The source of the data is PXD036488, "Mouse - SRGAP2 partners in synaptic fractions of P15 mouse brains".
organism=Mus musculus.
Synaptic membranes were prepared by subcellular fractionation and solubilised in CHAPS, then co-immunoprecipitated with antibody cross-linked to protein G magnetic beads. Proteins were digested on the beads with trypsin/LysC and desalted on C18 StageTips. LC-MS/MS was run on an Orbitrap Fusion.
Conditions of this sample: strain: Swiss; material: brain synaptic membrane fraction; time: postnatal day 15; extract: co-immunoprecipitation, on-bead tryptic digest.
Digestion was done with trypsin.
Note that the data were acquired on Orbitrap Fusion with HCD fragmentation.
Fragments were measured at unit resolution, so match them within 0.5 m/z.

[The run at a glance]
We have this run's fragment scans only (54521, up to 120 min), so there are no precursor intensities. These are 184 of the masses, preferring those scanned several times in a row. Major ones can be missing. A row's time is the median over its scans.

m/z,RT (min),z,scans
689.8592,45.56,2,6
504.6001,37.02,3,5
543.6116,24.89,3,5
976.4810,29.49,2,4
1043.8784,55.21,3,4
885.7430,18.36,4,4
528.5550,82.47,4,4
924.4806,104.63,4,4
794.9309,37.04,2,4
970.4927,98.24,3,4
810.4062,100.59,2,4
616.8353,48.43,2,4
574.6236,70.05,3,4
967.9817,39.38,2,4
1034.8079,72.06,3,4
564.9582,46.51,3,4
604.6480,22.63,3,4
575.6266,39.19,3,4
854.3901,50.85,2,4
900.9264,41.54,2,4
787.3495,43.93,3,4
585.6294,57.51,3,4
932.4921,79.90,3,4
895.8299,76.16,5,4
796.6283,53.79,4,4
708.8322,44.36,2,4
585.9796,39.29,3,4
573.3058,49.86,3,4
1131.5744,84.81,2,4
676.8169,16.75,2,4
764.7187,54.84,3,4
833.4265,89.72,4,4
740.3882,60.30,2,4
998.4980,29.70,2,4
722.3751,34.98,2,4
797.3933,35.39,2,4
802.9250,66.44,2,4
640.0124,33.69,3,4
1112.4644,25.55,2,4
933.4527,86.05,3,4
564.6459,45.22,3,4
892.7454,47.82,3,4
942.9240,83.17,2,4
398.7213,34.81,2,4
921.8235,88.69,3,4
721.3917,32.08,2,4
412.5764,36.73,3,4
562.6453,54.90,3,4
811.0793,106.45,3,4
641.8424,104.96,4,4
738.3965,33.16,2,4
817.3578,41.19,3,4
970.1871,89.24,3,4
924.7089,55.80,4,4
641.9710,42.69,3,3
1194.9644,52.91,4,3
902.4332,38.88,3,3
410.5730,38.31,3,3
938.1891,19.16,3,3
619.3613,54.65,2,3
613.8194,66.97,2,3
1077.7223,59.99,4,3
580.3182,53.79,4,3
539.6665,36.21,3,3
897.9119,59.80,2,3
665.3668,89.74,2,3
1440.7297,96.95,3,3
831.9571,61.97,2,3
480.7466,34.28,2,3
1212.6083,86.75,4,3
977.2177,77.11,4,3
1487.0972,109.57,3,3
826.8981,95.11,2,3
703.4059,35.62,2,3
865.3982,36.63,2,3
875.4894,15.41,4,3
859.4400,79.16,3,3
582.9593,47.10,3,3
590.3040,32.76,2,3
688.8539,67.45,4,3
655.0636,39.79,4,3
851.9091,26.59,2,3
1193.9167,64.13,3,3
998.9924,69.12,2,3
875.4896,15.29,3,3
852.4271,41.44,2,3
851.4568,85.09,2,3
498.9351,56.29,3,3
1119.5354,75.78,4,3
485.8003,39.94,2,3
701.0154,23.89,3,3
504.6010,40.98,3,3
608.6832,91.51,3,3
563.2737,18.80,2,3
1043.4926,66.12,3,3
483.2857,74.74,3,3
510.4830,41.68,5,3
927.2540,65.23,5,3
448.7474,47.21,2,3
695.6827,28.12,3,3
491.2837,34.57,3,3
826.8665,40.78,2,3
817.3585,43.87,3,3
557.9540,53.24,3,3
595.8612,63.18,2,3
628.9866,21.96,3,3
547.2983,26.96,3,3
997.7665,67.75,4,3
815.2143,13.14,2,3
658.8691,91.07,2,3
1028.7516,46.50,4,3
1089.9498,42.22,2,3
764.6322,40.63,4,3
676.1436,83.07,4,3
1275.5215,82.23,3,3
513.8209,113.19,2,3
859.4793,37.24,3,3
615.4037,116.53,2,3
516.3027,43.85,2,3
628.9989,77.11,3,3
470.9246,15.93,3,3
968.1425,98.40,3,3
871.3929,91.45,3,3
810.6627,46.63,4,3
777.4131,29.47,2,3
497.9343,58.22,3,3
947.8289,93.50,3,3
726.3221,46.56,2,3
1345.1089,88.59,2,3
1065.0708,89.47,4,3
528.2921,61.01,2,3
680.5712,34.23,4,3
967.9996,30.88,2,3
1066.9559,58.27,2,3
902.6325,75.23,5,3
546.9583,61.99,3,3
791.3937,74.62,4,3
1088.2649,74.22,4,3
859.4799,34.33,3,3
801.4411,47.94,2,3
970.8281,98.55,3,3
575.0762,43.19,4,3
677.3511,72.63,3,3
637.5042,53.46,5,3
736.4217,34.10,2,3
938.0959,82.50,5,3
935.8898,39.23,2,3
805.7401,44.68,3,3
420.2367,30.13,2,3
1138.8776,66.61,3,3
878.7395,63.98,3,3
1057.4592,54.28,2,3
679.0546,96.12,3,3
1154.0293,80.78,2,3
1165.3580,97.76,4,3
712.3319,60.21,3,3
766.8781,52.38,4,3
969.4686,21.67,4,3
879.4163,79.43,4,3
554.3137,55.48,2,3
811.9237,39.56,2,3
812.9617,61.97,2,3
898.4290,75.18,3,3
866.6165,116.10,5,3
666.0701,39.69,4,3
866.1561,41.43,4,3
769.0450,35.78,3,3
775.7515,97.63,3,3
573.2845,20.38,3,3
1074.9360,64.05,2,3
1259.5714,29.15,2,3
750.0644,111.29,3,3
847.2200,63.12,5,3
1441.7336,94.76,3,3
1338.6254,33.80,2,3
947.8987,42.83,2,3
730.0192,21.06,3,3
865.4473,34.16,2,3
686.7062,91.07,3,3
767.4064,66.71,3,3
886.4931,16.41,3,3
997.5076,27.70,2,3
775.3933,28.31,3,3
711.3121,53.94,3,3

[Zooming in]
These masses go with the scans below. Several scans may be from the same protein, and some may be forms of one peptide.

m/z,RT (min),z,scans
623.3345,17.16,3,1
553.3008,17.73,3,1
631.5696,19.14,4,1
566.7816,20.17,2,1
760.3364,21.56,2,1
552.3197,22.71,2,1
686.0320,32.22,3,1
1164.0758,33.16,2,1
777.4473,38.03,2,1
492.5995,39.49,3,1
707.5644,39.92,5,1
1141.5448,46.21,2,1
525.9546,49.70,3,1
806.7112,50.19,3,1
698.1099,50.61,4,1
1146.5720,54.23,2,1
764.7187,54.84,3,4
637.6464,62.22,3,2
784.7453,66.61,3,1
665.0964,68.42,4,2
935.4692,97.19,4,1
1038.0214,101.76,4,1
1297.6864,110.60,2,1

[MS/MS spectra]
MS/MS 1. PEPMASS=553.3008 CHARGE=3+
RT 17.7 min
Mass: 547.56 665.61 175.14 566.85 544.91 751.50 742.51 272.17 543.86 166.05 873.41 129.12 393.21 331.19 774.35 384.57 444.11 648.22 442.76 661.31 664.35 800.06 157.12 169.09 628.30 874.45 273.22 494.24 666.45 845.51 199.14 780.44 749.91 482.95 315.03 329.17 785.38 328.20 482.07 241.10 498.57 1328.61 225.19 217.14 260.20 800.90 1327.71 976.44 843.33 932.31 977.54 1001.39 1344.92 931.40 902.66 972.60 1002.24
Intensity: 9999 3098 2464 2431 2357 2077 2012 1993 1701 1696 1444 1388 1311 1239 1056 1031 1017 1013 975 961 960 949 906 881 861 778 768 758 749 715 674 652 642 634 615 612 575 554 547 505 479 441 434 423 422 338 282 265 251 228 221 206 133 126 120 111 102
Identified fragments: y1 +R at 175.14, y2 +R at 331.19, y2^2 at 166.05, y5 +TSE at 648.22, y6 +H at 785.38, y6^2 at 393.21, y7^2 +V at 442.76, y13^2 at 751.50, b6 at 661.31, b7 +L at 774.35, b8 +V at 873.41, b12 at 1327.71, b12^2 at 664.35, y1-18 at 157.12, a1 at 129.12, b13^2 or y13-18^2 at 742.51, b8 13C at 874.45
Assignment: RFSNVGLVHTSERR
P(correct): 99%
From: SRC kinase signaling inhibitor 1 (Srcin1, Q9QWI6)

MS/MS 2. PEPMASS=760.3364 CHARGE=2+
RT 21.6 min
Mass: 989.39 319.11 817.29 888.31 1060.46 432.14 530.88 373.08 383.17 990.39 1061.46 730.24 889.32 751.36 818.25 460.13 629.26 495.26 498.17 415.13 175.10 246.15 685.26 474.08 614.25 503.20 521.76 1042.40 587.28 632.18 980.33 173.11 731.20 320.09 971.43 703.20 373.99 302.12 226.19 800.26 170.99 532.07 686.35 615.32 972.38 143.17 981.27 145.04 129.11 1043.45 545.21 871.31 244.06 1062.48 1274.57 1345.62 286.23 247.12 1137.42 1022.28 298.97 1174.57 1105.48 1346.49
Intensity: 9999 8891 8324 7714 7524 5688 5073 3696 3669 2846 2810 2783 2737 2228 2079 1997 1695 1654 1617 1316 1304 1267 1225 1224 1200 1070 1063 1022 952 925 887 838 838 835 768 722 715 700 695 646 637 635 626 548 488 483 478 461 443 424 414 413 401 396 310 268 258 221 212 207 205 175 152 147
Identified fragments: y1 +R at 175.10, y3 +TP at 373.08, y9 at 888.31, y10 +T at 989.39, y10^2 at 495.26, b5 at 530.88, b6 +T at 632.18, b14 at 1345.62, y9-17 at 871.31, y10-18 at 971.43, b6-18 at 614.25, a5 at 503.20, parent-18^2 at 751.36, y3 13C at 373.99, b5 13C at 532.07, y9 13C at 889.32, y10 13C at 990.39, b14 13C at 1346.49
Assignment: QEEGSTSQEGGGTPR
P(correct): 60%
Close rivals: none of these (40%)
From: Nucleolar protein 12 (Nol12, B7ZCM5), if the peptide is right

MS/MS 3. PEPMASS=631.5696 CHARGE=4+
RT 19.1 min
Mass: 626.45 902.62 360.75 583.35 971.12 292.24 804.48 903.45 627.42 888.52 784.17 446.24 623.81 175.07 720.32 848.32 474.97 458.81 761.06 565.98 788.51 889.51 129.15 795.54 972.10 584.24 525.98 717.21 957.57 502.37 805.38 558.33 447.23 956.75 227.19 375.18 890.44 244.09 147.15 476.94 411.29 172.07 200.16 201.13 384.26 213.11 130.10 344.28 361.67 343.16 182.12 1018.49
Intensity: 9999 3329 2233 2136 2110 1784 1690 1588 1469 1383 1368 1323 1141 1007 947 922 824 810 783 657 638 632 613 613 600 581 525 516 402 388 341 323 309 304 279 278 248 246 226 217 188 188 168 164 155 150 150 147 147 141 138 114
Identified fragments: y1 +R at 175.07, y3 +AE at 375.18, y4 +A at 446.24, y5 +H at 583.35, y5^2 at 292.24, y6 +H at 720.32, y6^2 at 360.75, y8^2 +PV at 458.81, y9^2 +S at 502.37, y15^2 at 788.51, y15^3 at 525.98, b2 +SR at 244.09, b9^2 at 474.97, b16^2 at 804.48, b18^2 +PV at 902.62, b19^2 +H at 971.12, b2-17 at 227.19, b16-18^2 at 795.54, y4 13C at 447.23, y5 13C at 584.24
Assignment: SRLSYAGGRPPSYAGSPVHHAAER
P(correct): 90%
From: SRC kinase signaling inhibitor 1 (Srcin1, Q9QWI6)

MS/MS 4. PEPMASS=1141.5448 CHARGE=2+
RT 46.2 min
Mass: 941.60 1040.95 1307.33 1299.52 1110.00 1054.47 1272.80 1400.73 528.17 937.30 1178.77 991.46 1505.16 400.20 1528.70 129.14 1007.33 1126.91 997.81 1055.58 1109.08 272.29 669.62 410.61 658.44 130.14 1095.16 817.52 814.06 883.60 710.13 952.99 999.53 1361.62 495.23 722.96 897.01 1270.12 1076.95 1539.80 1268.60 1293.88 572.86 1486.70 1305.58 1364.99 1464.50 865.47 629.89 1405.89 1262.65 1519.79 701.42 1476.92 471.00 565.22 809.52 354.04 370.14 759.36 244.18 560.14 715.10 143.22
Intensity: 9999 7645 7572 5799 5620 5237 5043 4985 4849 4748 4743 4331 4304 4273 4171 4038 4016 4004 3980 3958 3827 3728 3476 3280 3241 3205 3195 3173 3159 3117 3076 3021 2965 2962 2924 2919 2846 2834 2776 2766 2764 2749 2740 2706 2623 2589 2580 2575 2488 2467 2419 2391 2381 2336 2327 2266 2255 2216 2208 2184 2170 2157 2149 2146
Identified fragments: y2 +PR at 272.29, y3 +Q at 400.20, y4 +Q at 528.17, y7 +ILE at 883.60, y10 +GGG at 1054.47, y12 +NM at 1299.52, y13 +T at 1400.73, y14 +Q at 1528.70, y17^2 +PQQ at 941.60, y19^2 +PT at 1040.95, b12-17 at 1268.60, b8-17 or y7-18 at 865.47, y10 13C at 1055.58
Assignment: DSPTPQQQTNMGGGILEQQPR
P(correct): 99%
From: Huntingtin-associated protein 1 (Hap1, O35668)

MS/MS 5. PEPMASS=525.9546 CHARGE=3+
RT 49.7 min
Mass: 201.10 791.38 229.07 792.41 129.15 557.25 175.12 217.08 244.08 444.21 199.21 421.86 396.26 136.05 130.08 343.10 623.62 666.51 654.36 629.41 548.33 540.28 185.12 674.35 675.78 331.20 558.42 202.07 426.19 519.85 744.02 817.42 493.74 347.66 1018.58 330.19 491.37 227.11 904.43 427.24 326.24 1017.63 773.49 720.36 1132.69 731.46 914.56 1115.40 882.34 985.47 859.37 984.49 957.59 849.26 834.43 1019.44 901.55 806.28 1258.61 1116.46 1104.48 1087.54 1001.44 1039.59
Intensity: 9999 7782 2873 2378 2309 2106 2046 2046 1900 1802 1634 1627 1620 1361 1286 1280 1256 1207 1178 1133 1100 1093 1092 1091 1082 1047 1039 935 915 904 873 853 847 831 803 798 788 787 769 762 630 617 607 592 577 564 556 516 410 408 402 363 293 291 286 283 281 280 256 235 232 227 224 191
Identified fragments: y2 +PK at 244.08, y3 +S at 331.20, y5 +LL at 557.25, y6^2 +H at 347.66, y7 +P at 791.38, y7^2 at 396.26, y8 +I at 904.43, y9 +N at 1018.58, y12^2 +TNN at 674.35, b2 +DL at 229.07, b3 +T at 330.19, b8 at 882.34, b9 +H at 1019.44, y2-17 at 227.11, y5-17 at 540.28, y7-18 at 773.49, a2 at 201.10, y4-18 or b4-18 at 426.19, y4 or b4 at 444.21, b11^2 or y11^2 at 623.62, parent-18^3 at 519.85, y5 13C at 558.42, y7 13C at 792.41
Assignment: DLTNNNIPHLLSPK
P(correct): 99%
From: Cyclin-dependent kinase-like 5 (Cdkl5, Q3UTQ8)

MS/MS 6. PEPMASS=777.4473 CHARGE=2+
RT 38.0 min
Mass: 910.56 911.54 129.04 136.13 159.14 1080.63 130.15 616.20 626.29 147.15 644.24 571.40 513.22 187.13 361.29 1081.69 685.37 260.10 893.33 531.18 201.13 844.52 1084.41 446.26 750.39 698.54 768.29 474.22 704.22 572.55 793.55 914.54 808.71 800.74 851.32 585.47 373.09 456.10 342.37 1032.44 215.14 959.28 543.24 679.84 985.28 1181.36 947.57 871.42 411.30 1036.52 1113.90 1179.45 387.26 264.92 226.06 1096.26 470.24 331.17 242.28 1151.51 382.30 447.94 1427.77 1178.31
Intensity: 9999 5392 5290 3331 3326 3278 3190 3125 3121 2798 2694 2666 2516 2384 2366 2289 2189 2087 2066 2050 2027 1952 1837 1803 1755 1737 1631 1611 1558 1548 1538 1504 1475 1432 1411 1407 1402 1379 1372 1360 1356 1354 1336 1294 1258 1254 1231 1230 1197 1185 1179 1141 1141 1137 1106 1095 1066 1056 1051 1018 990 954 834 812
Identified fragments: y1 +K at 147.15, y2 +I at 260.10, y3 +I at 373.09, y5 +PT at 571.40, y6 +N at 685.37, y8 +PK at 910.56, y10 +GI at 1080.63, y13^2 +SDL at 698.54, b2 +TG at 159.14, b4 +SD at 361.29, b6 +LG at 531.18, b7 +I at 644.24, y1-18 at 129.04, y2-18 at 242.28, b6-18 at 513.22, b7-18 at 626.29, b9-18 at 851.32, a5 at 446.26, b5-18 or y8^2 at 456.10, b5 or y4 at 474.22, parent-18^2 at 768.29, y8 13C at 911.54, y10 13C at 1081.69
Assignment: TGSDLGIPKNPTIIK
P(correct): 99%
From: Reticulon-3 (Rtn3, Q9ES97)

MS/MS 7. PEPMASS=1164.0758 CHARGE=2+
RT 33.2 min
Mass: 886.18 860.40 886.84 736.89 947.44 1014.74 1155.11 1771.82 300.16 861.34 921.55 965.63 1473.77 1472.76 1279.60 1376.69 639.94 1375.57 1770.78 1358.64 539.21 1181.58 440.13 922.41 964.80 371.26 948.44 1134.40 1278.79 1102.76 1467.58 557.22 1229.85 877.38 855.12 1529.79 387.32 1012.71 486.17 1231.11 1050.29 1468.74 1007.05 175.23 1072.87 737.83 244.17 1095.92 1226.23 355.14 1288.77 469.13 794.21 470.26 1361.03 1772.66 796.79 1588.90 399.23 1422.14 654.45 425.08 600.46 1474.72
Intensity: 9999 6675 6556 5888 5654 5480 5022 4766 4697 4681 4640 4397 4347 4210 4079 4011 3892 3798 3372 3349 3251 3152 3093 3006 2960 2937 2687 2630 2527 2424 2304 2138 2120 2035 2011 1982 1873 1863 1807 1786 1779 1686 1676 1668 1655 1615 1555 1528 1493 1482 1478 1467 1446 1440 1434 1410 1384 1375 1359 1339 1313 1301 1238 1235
Identified fragments: y1 +R at 175.23, y6 at 600.46, y8 +PY at 860.40, y9 +S at 947.44, y11 +PH at 1181.58, y12 +P at 1278.79, y12^2 at 639.94, y13 +P at 1375.57, y14 +P at 1472.76, y14^2 at 736.89, y15 +G at 1529.79, y16^2 +G at 794.21, y18 +PS at 1770.78, y18^2 at 886.18, y19^2 +A at 921.55, y21^2 +VS at 1014.74, b3 +LAD at 300.16, b4 +V at 399.23, b5 +S at 486.17, b6 +A at 557.22, b7 +P at 654.45, b16 at 1467.58, y2-18 at 244.17, y13-17 at 1358.64, b6-18 at 539.21, a4 at 371.26, parent-18^2 at 1155.11, y8 13C at 861.34, y9 13C at 948.44, y13 13C at 1376.69, b16 13C at 1468.74, y14 13C at 1473.77
Assignment: LADVSAPSGGPPPPHSPYSGPPSR
P(correct): 99%
From: SRC kinase signaling inhibitor 1 (Srcin1, Q9QWI6)

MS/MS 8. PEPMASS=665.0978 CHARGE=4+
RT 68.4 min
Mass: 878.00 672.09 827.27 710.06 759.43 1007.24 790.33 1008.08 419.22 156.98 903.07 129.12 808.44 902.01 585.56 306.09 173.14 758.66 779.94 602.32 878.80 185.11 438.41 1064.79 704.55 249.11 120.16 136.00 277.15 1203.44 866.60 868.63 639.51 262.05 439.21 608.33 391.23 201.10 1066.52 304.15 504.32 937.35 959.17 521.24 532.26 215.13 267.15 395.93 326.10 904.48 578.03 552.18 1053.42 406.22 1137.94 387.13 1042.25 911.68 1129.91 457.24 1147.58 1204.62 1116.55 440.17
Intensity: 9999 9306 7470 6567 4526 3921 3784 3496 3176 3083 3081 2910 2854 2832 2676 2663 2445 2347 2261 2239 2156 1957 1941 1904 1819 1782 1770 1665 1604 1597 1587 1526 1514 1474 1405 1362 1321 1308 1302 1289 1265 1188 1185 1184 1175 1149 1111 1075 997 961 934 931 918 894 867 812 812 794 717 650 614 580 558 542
Identified fragments: y5 at 521.24, y6 +S at 608.33, y9 +SEL at 937.35, y10 +E at 1066.52, y11 +H at 1203.44, y11^2 at 602.32, y14^2 +ELL at 779.94, y16^2 +PV at 878.00, y19^2 +NTL at 1042.25, b2 +IA at 185.11, b7 at 790.33, b7^2 at 395.93, b16^2 at 904.48, y1-18 at 129.12, a2 at 156.98, a4 at 419.22, immonium F at 120.16, y11 13C at 1204.62
Assignment: IADFKNTLPVELLHESELSGSETK
P(correct): 99%
From: Reticulon-3 (Rtn3, Q9ES97)

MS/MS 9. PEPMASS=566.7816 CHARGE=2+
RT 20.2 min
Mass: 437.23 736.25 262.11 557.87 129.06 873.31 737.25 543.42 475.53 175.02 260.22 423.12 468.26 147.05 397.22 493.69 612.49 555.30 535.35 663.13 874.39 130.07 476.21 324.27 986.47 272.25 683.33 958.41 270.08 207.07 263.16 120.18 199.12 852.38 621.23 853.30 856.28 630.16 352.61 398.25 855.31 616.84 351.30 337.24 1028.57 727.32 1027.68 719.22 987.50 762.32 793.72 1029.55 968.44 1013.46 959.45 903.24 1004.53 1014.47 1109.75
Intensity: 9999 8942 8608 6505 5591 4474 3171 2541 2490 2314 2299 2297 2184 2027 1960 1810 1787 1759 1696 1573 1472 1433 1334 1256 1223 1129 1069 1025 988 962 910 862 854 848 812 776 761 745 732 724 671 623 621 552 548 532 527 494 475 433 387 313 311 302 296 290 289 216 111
Identified fragments: y1 +K at 147.05, y2 +L at 260.22, y3 +H at 397.22, b2 +RD at 272.25, b5 +AFM at 621.23, b6 +D at 736.25, b7 +H at 873.31, b7^2 at 437.23, b8 +L at 986.47, b8^2 at 493.69, b6-17 at 719.22, b7-18 at 855.31, b7-17 at 856.28, b8-18 at 968.44, a1 at 129.06, y8-18 or a8 at 958.41, parent-18^2 at 557.87, immonium F at 120.18, y3 13C at 398.25, b6 13C at 737.25, b7 13C at 874.39, b8 13C at 987.50
Assignment: RDAFMDHLK
P(correct): 85%
Close rivals: none of these (15%)
From: SRC kinase signaling inhibitor 1 (Srcin1, Q9QWI6)

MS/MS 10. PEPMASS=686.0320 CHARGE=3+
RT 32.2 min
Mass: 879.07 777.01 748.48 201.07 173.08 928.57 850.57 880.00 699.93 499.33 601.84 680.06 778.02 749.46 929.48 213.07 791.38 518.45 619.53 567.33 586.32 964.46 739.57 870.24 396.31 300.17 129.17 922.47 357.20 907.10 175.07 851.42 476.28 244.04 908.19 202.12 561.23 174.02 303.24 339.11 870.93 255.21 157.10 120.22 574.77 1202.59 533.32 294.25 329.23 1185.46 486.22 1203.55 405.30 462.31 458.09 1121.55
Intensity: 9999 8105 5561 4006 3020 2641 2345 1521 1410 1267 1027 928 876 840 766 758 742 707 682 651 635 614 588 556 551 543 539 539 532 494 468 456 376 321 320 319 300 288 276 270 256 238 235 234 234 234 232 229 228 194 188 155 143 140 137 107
Identified fragments: y1 +R at 175.07, y6 at 791.38, y10 at 1202.59, y10^2 at 601.84, y12^2 +PV at 699.93, y13^3 +P at 499.33, y14^2 +G at 777.01, y15^2 +F at 850.57, y16^2 +G at 879.07, y17^2 +V at 928.57, b2 +SL at 201.07, b3 +V at 300.17, b4 +G at 357.20, y1-18 at 157.10, b4-18 at 339.11, a2 at 173.08, a4 at 329.23, a6 at 533.32, y13^2 or b15^2 at 748.48, parent-18^3 at 680.06, immonium F at 120.22, y10 13C at 1203.55
Assignment: SLVGFGPPVPAKDTETRER
P(correct): 99%
From: SRC kinase signaling inhibitor 1 (Srcin1, Q9QWI6)

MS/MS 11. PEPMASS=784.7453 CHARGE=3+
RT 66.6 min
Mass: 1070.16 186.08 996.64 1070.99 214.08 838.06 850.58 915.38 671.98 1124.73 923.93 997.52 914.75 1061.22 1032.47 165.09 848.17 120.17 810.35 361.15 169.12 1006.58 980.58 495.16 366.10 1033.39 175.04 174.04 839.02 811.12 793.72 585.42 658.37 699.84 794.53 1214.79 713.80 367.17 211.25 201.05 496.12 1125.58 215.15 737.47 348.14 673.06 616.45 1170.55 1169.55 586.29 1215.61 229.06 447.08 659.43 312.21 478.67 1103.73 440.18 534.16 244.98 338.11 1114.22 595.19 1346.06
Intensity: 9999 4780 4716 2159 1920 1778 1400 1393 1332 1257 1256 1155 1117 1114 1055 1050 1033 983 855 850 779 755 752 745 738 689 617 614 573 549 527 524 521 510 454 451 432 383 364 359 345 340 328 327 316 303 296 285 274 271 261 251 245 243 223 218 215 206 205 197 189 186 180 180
Identified fragments: y5 at 616.45, y11^2 at 671.98, y14^2 +LED at 850.58, y15^2 +E at 915.38, y16^2 +Y at 996.64, y17^2 +F at 1070.16, b2 +NV at 214.08, b3 +F at 361.15, b18^2 at 1103.73, y17-18^2 at 1061.22, a2 at 186.08, immonium F at 120.17
Assignment: NVFYELEDVRDIQDRSIIK
P(correct): 99%
From: SRC kinase signaling inhibitor 1 (Srcin1, Q9QWI6)

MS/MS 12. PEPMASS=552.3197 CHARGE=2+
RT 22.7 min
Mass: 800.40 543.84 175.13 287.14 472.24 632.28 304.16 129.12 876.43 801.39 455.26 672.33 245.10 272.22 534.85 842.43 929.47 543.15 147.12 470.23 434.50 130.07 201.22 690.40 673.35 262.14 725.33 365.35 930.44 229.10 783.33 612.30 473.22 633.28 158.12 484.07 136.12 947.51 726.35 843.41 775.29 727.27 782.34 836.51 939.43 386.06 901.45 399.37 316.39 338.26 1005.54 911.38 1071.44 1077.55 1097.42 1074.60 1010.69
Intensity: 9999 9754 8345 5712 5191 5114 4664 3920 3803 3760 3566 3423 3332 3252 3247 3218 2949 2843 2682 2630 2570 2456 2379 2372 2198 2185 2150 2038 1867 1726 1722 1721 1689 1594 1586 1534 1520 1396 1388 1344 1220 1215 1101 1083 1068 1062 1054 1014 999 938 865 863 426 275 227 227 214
Identified fragments: y1 +R at 175.13, y2 +S at 262.14, y4 +PL at 472.24, y6 +SL at 672.33, y7 +Q at 800.40, b2 +FR at 304.16, b5 +QSL at 632.28, b6^2 +P at 365.35, b7 +L at 842.43, b8 +S at 929.47, y1-17 at 158.12, y2-17 at 245.10, y4-17 at 455.26, b2-17 at 287.14, b8-18 at 911.38, a8 at 901.45, parent-18^2 at 543.15, y4 13C at 473.22, b5 13C at 633.28, y7 13C at 801.39, b7 13C at 843.41, b8 13C at 930.44
Assignment: FRQSLPLSR
P(correct): 99%
From: SRC kinase signaling inhibitor 1 (Srcin1, Q9QWI6)

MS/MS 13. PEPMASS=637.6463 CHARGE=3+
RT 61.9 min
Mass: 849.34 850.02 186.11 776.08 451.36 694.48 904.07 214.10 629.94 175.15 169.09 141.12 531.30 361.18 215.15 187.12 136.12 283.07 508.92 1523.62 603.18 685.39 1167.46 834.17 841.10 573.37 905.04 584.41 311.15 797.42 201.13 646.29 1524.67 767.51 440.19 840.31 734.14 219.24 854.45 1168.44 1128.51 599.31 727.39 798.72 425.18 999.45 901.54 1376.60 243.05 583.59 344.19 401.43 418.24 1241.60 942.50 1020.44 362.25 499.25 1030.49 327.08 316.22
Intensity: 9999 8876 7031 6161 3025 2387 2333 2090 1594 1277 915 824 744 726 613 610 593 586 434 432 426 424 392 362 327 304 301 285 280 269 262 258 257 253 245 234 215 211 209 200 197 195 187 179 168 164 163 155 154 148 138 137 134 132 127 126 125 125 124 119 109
Against scan 11, the neutral mass is about 441.30 Da lighter. Shared peaks include that scan's b2 and b3. Moved by the same mass, divided by the ion's charge: scan 11's y5 to 175.15 (y1 here), y11^2 to 451.36 (y7^2 here), y14^2 to 629.94 (y10^2 here), y15^2 to 694.48 (y11^2 here), y16^2 to 776.08 (y12^2 here).
Identified fragments: y1 +R at 175.15, y4 +IQD at 531.30, y5 +D at 646.29, y7 +VR at 901.54, y7^2 at 451.36, y8^2 +D at 508.92, y9^2 +E at 573.37, y10^2 +L at 629.94, y11^2 +E at 694.48, y12^2 +Y at 776.08, y13^2 +F at 849.34, b2 +NV at 214.10, b3 +F at 361.18, y11-18^2 at 685.39, y13-18^2 at 840.31, a2 at 186.11, immonium Y at 136.12, b3 13C at 362.25
Assignment: NVFYELEDVRDIQDR
P(correct): 99%
From: SRC kinase signaling inhibitor 1 (Srcin1, Q9QWI6)

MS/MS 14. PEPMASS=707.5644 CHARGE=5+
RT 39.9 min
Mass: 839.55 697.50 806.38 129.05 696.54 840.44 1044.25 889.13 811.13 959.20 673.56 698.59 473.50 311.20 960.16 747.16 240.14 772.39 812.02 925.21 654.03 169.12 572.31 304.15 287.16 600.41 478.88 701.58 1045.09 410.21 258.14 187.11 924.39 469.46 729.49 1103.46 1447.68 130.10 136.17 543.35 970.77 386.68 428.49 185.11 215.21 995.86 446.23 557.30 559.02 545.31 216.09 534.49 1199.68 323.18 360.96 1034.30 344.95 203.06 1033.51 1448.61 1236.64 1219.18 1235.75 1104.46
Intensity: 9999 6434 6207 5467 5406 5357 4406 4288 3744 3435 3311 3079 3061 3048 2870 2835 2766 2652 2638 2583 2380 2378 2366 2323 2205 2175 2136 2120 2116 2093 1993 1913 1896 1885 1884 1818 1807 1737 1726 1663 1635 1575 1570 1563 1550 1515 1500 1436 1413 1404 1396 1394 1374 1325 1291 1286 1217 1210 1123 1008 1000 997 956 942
Identified fragments: y5 at 572.31, y7 +PH at 806.38, y9 +VK at 1033.51, y11 +AM at 1235.75, y12^2 +A at 654.03, y13^2 +S at 697.50, y14^2 +V at 747.16, y17^2 +GGA at 839.55, y18^2 +V at 889.13, y19^2 +A at 924.39, y21^2 +AA at 995.86, y22^2 +P at 1044.25, y22^3 at 696.54, b2 +FR at 304.15, b6 at 772.39, b6^2 at 386.68, b9 +TTE at 1103.46, b12 +SQE at 1447.68, y1-18 at 129.05, y2-17 at 258.14, b2-17 or y5^2 at 287.16, y16^2 or y25^3 at 811.13, b9 13C at 1104.46, b12 13C at 1448.61
Assignment: FRPENQTTESQEPAAAVGGAVSAAMVKPHPTVQK
P(correct): 99%
From: RalBP1-associated Eps domain-containing protein 2 (Reps2, Q80XA6)

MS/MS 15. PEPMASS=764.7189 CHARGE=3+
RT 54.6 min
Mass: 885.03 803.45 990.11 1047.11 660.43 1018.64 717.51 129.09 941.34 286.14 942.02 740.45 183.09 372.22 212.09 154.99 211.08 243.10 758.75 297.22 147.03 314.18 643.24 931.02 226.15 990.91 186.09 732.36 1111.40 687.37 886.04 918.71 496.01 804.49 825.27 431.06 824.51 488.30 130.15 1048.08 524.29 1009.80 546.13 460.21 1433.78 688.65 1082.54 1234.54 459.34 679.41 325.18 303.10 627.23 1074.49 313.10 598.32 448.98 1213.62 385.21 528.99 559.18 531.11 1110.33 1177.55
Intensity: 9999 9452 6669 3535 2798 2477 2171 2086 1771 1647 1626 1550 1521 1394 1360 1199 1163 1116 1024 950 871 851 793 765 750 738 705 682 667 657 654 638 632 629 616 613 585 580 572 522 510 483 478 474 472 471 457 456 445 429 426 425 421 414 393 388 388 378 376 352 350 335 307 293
Identified fragments: y1 +K at 147.03, y3 +PQ at 372.22, y4 +S at 459.34, y6 +PS at 643.24, y7 +P at 740.45, y11 at 1213.62, y13 +GY at 1433.78, y13^2 at 717.51, y15^2 +GD at 803.45, y16^2 +Y at 885.03, y17^2 +L at 941.34, y18^2 +P at 990.11, y18^3 at 660.43, y19^2 +G at 1018.64, y20^2 +G at 1047.11, y21^2 +A at 1082.54, b5 at 314.18, b7 +PL at 524.29, b8 +Y at 687.37, y11-18^2 at 598.32, b3-17 at 183.09, a5 at 286.14, parent-18^3 at 758.75
Assignment: AGAGGPLYGDGYGFRLPPSSPQK
P(correct): 99%
From: a variant or close relative of SRC kinase signaling inhibitor 1 (Srcin1, Q9QWI6)

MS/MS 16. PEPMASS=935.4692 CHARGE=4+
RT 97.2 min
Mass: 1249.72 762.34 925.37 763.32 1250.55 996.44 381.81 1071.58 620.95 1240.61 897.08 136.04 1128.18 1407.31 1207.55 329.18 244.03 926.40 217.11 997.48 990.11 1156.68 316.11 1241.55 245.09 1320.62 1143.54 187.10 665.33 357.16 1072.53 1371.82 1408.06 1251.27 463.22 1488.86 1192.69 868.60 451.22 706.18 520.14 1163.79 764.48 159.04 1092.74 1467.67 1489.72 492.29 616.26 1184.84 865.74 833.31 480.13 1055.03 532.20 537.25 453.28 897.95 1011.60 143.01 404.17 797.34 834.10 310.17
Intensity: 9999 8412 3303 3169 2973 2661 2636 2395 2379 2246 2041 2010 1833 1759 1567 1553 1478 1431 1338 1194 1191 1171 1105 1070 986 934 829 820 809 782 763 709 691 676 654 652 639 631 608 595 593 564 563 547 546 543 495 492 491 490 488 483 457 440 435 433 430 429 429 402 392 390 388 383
Identified fragments: y2 +YK at 310.17, y4 +GL at 480.13, y5 +G at 537.25, y7 +GA at 665.33, y8 +P at 762.34, y8^2 at 381.81, y9 +Y at 925.37, y10 +A at 996.44, y11 +F at 1143.54, y12 +P at 1240.61, y12^2 at 620.95, b2 +GE at 187.10, b3 +G at 244.03, b4 +L at 357.16, b5 +Y at 520.14, b7 +AD at 706.18, b21^2 at 1092.74, b23^2 +AA at 1163.79, b25^2 +GD at 1249.72, b27^2 +PF at 1371.82, b28^2 +A at 1407.31, b29^2 +Y at 1488.86, a2 at 159.04, a4 at 329.18, b22^2 or y33^3 at 1128.18, immonium Y at 136.04, y8 13C at 763.32, y9 13C at 926.40, y10 13C at 997.48, y12 13C at 1241.55
Assignment: GEGLYADPYGLLHEGRLSLAAAAGDPFAYPGAGGLYK via the M+1 peak
P(correct): 90%
From: a variant or close relative of SRC kinase signaling inhibitor 1 (Srcin1, Q9QWI6)

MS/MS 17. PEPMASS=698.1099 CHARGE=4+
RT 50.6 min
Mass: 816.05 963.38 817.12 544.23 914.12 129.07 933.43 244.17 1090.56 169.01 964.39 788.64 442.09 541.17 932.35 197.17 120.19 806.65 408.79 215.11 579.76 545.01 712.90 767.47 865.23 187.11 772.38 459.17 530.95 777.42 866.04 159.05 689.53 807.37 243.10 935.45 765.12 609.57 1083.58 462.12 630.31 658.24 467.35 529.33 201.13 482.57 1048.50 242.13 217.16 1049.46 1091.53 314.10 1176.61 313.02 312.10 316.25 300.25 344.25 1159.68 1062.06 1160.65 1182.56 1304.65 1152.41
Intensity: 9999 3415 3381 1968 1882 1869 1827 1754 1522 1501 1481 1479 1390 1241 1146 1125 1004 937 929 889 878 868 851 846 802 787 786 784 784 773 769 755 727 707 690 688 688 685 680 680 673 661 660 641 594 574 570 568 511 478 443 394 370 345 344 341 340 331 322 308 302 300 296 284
Identified fragments: y4 at 459.17, y10 at 1090.56, y12 +DV at 1304.65, y14^2 +TQ at 767.47, y15^3 +P at 544.23, y16^2 +V at 865.23, y17^2 +P at 914.12, b6 at 630.31, b8^2 +AD at 408.79, b9 +F at 963.38, y1-18 at 129.07, y2-17 at 243.10, y3-18 at 313.02, y3-17 at 314.10, y4-17 at 442.09, y15-18^2 at 806.65, y15^2 or b8 at 816.05, immonium F at 120.19, b9 13C at 964.39, y10 13C at 1091.53
Assignment: TSVKDVADFPVPTQDVTTADDKQALK
P(correct): 90%
From: RalBP1-associated Eps domain-containing protein 2 (Reps2, Q80XA6)

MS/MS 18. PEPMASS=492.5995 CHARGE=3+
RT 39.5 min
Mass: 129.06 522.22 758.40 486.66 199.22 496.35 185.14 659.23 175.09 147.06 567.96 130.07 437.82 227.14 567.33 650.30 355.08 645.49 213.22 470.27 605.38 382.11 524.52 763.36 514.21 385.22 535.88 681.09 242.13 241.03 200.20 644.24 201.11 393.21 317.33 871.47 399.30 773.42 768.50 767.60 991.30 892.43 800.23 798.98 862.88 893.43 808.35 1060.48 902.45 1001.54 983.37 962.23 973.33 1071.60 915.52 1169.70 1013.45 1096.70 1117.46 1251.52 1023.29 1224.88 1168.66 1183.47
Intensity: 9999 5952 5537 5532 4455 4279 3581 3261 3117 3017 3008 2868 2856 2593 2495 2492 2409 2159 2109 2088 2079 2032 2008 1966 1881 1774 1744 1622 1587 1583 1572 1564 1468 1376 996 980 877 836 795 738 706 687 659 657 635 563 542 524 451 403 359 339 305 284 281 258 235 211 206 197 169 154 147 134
Identified fragments: y1 +R at 175.09, y3 +AF at 393.21, y4 +E at 522.22, y5 +K at 650.30, y6 +L at 763.36, y6^2 at 382.11, y7 +E at 892.43, y8^2 +V at 496.35, y7-18^2 at 437.82, b2-17 at 241.03, b3-17 at 355.08, b5-17 at 567.33, b7-18 at 808.35, parent-18^3 at 486.66
Assignment: QENIVELKEAFR
P(correct): 99%
From: Cyclin-dependent kinase-like 5 (Cdkl5, Q3UTQ8)

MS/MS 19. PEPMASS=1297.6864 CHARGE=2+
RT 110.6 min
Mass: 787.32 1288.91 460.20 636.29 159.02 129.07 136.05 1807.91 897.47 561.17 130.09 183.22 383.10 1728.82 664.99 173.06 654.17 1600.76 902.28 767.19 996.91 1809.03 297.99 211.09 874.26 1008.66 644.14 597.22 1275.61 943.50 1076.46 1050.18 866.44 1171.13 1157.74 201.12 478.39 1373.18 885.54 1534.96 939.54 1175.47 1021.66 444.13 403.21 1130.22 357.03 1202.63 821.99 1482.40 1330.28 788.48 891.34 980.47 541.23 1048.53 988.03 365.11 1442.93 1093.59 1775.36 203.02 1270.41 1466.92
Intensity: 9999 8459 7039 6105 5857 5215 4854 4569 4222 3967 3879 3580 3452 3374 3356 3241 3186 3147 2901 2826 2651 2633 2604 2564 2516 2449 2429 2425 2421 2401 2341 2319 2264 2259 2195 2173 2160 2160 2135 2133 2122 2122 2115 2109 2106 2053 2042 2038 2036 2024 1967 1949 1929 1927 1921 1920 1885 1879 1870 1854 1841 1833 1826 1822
Identified fragments: y4 at 460.20, y5 +T at 561.17, y7 +PE at 787.32, y15 at 1600.76, y16 +Q at 1728.82, y20^2 at 1050.18, b4 at 383.10, b6 +LT at 597.22, b7 +G at 654.17, b9 +LV at 866.44, b15 at 1534.96, b18 +GSE at 1807.91, y1-18 at 129.07, b4-18 at 365.11, b7-18 at 636.29, parent-18^2 at 1288.91, y7 13C at 788.48, b18 13C at 1809.03
Assignment: (pyro)-QIASLTGLVQSALLRGSEPETPSEK
P(correct): 98%
From: SRC kinase signaling inhibitor 1 (Srcin1, Q9QWI6)

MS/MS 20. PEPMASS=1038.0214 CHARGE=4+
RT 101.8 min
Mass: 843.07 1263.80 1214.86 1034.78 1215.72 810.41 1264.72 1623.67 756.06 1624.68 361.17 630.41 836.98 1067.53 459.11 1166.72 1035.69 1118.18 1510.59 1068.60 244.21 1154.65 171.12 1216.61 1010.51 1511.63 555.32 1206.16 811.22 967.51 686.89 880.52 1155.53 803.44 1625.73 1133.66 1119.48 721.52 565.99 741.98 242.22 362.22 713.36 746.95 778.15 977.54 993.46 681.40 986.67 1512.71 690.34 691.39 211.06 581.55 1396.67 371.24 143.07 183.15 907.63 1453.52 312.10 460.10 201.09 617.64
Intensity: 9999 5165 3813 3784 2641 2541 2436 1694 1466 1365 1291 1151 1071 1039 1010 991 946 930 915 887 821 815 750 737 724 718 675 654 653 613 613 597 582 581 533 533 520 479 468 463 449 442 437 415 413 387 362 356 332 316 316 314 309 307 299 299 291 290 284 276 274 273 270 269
Identified fragments: y2 +PK at 244.21, y5 +PLT at 555.32, y7 +GT at 713.36, y10 +PAE at 1010.51, y11 +G at 1067.53, y12 +S at 1154.65, y14 +EL at 1396.67, y20^2 at 1034.78, y21^2 +S(ph) at 1118.18, y22^2 +P at 1166.72, y24^2 +PP at 1263.80, y24^3 at 843.07, b2 +VA at 171.12, b3 +A at 242.22, b4 +E at 371.24, b11 at 1119.48, b14 +DFE at 1510.59, b14^2 at 756.06, b15 +I at 1623.67, y23-18^2 at 1206.16, y24-18^3 at 836.98, a2 at 143.07, y23^3 or y24-98^3 at 810.41, y23^2 or y24-98^2 at 1214.86, y11 13C at 1068.60, y12 13C at 1155.53, b14 13C at 1511.63, b15 13C at 1624.68
Assignment: VAAETDFSKGLDFEIPPPS(ph)PPLNLHELSGPAEGTPLTPK
P(correct): 95%
From: SRC kinase signaling inhibitor 1 (Srcin1, Q9QWI6)

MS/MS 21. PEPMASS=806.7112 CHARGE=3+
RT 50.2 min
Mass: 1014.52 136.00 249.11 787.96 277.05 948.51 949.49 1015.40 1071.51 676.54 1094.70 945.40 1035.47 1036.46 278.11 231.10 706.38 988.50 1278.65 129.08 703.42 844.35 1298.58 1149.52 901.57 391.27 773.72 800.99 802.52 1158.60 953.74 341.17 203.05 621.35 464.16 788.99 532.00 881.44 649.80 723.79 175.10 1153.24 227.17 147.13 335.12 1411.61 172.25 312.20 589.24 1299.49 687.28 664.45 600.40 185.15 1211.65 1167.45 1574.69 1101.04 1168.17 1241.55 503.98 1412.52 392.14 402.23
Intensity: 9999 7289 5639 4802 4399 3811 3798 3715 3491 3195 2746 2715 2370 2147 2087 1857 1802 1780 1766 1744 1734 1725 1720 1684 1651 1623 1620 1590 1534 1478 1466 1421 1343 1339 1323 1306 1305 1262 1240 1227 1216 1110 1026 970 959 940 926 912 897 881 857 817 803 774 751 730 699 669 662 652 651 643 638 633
Identified fragments: y1 +R at 175.10, y6 at 703.42, y10 at 945.40, y12 +EH at 1211.65, y13 +S at 1298.58, y13^2 at 649.80, y14 +L at 1411.61, y14^2 at 706.38, y15 +Y at 1574.69, y15^2 at 787.96, y17^2 +NI at 901.57, y19^2 +PE at 1014.52, y19^3 at 676.54, y20^2 +N at 1071.51, y21^2 +Y at 1153.24, b2 +LY at 277.05, b3 +N at 391.27, a2 at 249.11, a5 at 589.24, b7 or y16^2 at 844.35, parent-18^3 at 800.99, immonium Y at 136.00, y13 13C at 1299.49, y14 13C at 1412.52
Assignment: LYNPENIYLSEHGGGAGNNWGR
P(correct): 99%
From: Tubulin gamma-2 chain (Tubg2, Q8VCK3)

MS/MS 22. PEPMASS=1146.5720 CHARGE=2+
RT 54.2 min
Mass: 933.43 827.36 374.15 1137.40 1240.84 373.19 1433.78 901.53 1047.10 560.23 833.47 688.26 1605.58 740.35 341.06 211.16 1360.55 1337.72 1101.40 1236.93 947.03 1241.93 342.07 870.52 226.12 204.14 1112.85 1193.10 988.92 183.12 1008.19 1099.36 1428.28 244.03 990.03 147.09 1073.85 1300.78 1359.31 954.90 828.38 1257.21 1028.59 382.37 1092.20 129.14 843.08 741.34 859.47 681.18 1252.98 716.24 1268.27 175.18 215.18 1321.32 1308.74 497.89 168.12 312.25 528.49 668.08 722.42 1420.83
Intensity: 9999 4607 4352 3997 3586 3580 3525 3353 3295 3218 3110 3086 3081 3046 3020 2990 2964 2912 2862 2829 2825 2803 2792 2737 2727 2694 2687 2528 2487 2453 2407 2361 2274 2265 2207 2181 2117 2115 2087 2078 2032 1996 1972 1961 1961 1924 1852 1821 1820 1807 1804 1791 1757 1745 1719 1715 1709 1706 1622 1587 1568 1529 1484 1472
Same neutral mass as scan 15, in a different charge state and at about the same time. Recurring here: that scan's y1, y7, y13 and y20^2.
Identified fragments: y1 +K at 147.09, y7 at 740.35, y13 at 1433.78, y15 +GD at 1605.58, y20^2 at 1047.10, b10 at 859.47, y7-18 at 722.42, a9 at 716.24, b2 or y1-18 at 129.14, parent-18^2 at 1137.40, y7 13C at 741.34
Assignment: AGAGGPLYGDGYGFRLPPSSPQK
P(correct): 90%
From: a variant or close relative of SRC kinase signaling inhibitor 1 (Srcin1, Q9QWI6)

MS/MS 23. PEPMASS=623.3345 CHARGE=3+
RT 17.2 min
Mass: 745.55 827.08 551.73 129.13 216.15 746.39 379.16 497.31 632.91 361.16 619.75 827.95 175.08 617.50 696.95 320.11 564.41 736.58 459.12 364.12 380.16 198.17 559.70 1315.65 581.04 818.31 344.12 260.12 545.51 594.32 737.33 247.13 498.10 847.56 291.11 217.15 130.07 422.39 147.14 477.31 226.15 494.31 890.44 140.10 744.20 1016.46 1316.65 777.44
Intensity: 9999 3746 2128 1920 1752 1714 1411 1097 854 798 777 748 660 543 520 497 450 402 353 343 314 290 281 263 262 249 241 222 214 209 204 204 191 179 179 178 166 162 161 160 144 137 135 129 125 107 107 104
Identified fragments: y1 +R at 175.08, y10^2 at 564.41, y11^2 +H at 632.91, y12^2 +Q at 696.95, y13^2 +P at 745.55, y13^3 at 497.31, y14^2 +Y at 827.08, y14^3 at 551.73, y15^3 +K at 594.32, b2 +SK at 216.15, b3 +Y at 379.16, y13-18^2 at 736.58, b2-18 at 198.17, b3-18 at 361.16, parent-18^3 at 617.50
Assignment: SKYPQHALALRGQQDR
P(correct): 90%
From: SRC kinase signaling inhibitor 1 (Srcin1, Q9QWI6)

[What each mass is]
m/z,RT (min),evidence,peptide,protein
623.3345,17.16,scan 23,SKYPQHALALRGQQDR,Srcin1
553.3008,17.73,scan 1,RFSNVGLVHTSERR,Srcin1
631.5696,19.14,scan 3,SRLSYAGGRPPSYAGSPVHHAAER,Srcin1
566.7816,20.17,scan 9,RDAFMDHLK,Srcin1
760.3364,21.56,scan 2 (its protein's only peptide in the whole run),QEEGSTSQEGGGTPR (uncertain),"Nol12, if the peptide is right (rests on one peptide)"
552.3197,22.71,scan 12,FRQSLPLSR,Srcin1
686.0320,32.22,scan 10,SLVGFGPPVPAKDTETRER,Srcin1
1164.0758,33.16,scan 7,LADVSAPSGGPPPPHSPYSGPPSR,Srcin1
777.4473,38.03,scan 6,TGSDLGIPKNPTIIK,Rtn3
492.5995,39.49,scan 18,QENIVELKEAFR,Cdkl5
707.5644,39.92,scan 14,FRPENQTTESQEPAAAVGGAVSAAMVKPHPTVQK,Reps2
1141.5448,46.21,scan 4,DSPTPQQQTNMGGGILEQQPR,Hap1
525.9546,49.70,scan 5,DLTNNNIPHLLSPK,Cdkl5
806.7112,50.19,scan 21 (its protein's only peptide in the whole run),LYNPENIYLSEHGGGAGNNWGR,Tubg2 (rests on one peptide)
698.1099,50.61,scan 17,TSVKDVADFPVPTQDVTTADDKQALK,Reps2
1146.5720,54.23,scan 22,AGAGGPLYGDGYGFRLPPSSPQK,a variant or close relative of Srcin1
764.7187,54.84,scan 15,AGAGGPLYGDGYGFRLPPSSPQK,a variant or close relative of Srcin1
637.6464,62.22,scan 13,NVFYELEDVRDIQDR,Srcin1
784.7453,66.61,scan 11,NVFYELEDVRDIQDRSIIK,Srcin1
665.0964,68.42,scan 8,IADFKNTLPVELLHESELSGSETK,Rtn3
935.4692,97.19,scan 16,GEGLYADPYGLLHEGRLSLAAAAGDPFAYPGAGGLYK via the M+1 peak,a variant or close relative of Srcin1
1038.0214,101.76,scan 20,VAAETDFSKGLDFEIPPPS(ph)PPLNLHELSGPAEGTPLTPK,Srcin1
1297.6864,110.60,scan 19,(pyro)-QIASLTGLVQSALLRGSEPETPSEK,Srcin1

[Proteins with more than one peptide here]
- Scans 1, 3, 7, 9, 10, 11, 12, 13, 15, 16, 19, 20, 22 and 23: 13 peptides of SRC kinase signaling inhibitor 1 (Srcin1, Q9QWI6) or of its close relatives.
- Scans 5 and 18: 2 peptides of Cyclin-dependent kinase-like 5 (Cdkl5, Q3UTQ8). These scans cover residues 69-80 and 396-409 of its 938 residues.
- Scans 6 and 8: 2 peptides of Reticulon-3 (Rtn3, Q9ES97). These scans cover residues 629-652 and 732-746 of its 964 residues.
- Scans 14 and 17: 2 peptides of RalBP1-associated Eps domain-containing protein 2 (Reps2, Q80XA6). These scans cover residues 391-416 and 557-590 of its 647 residues.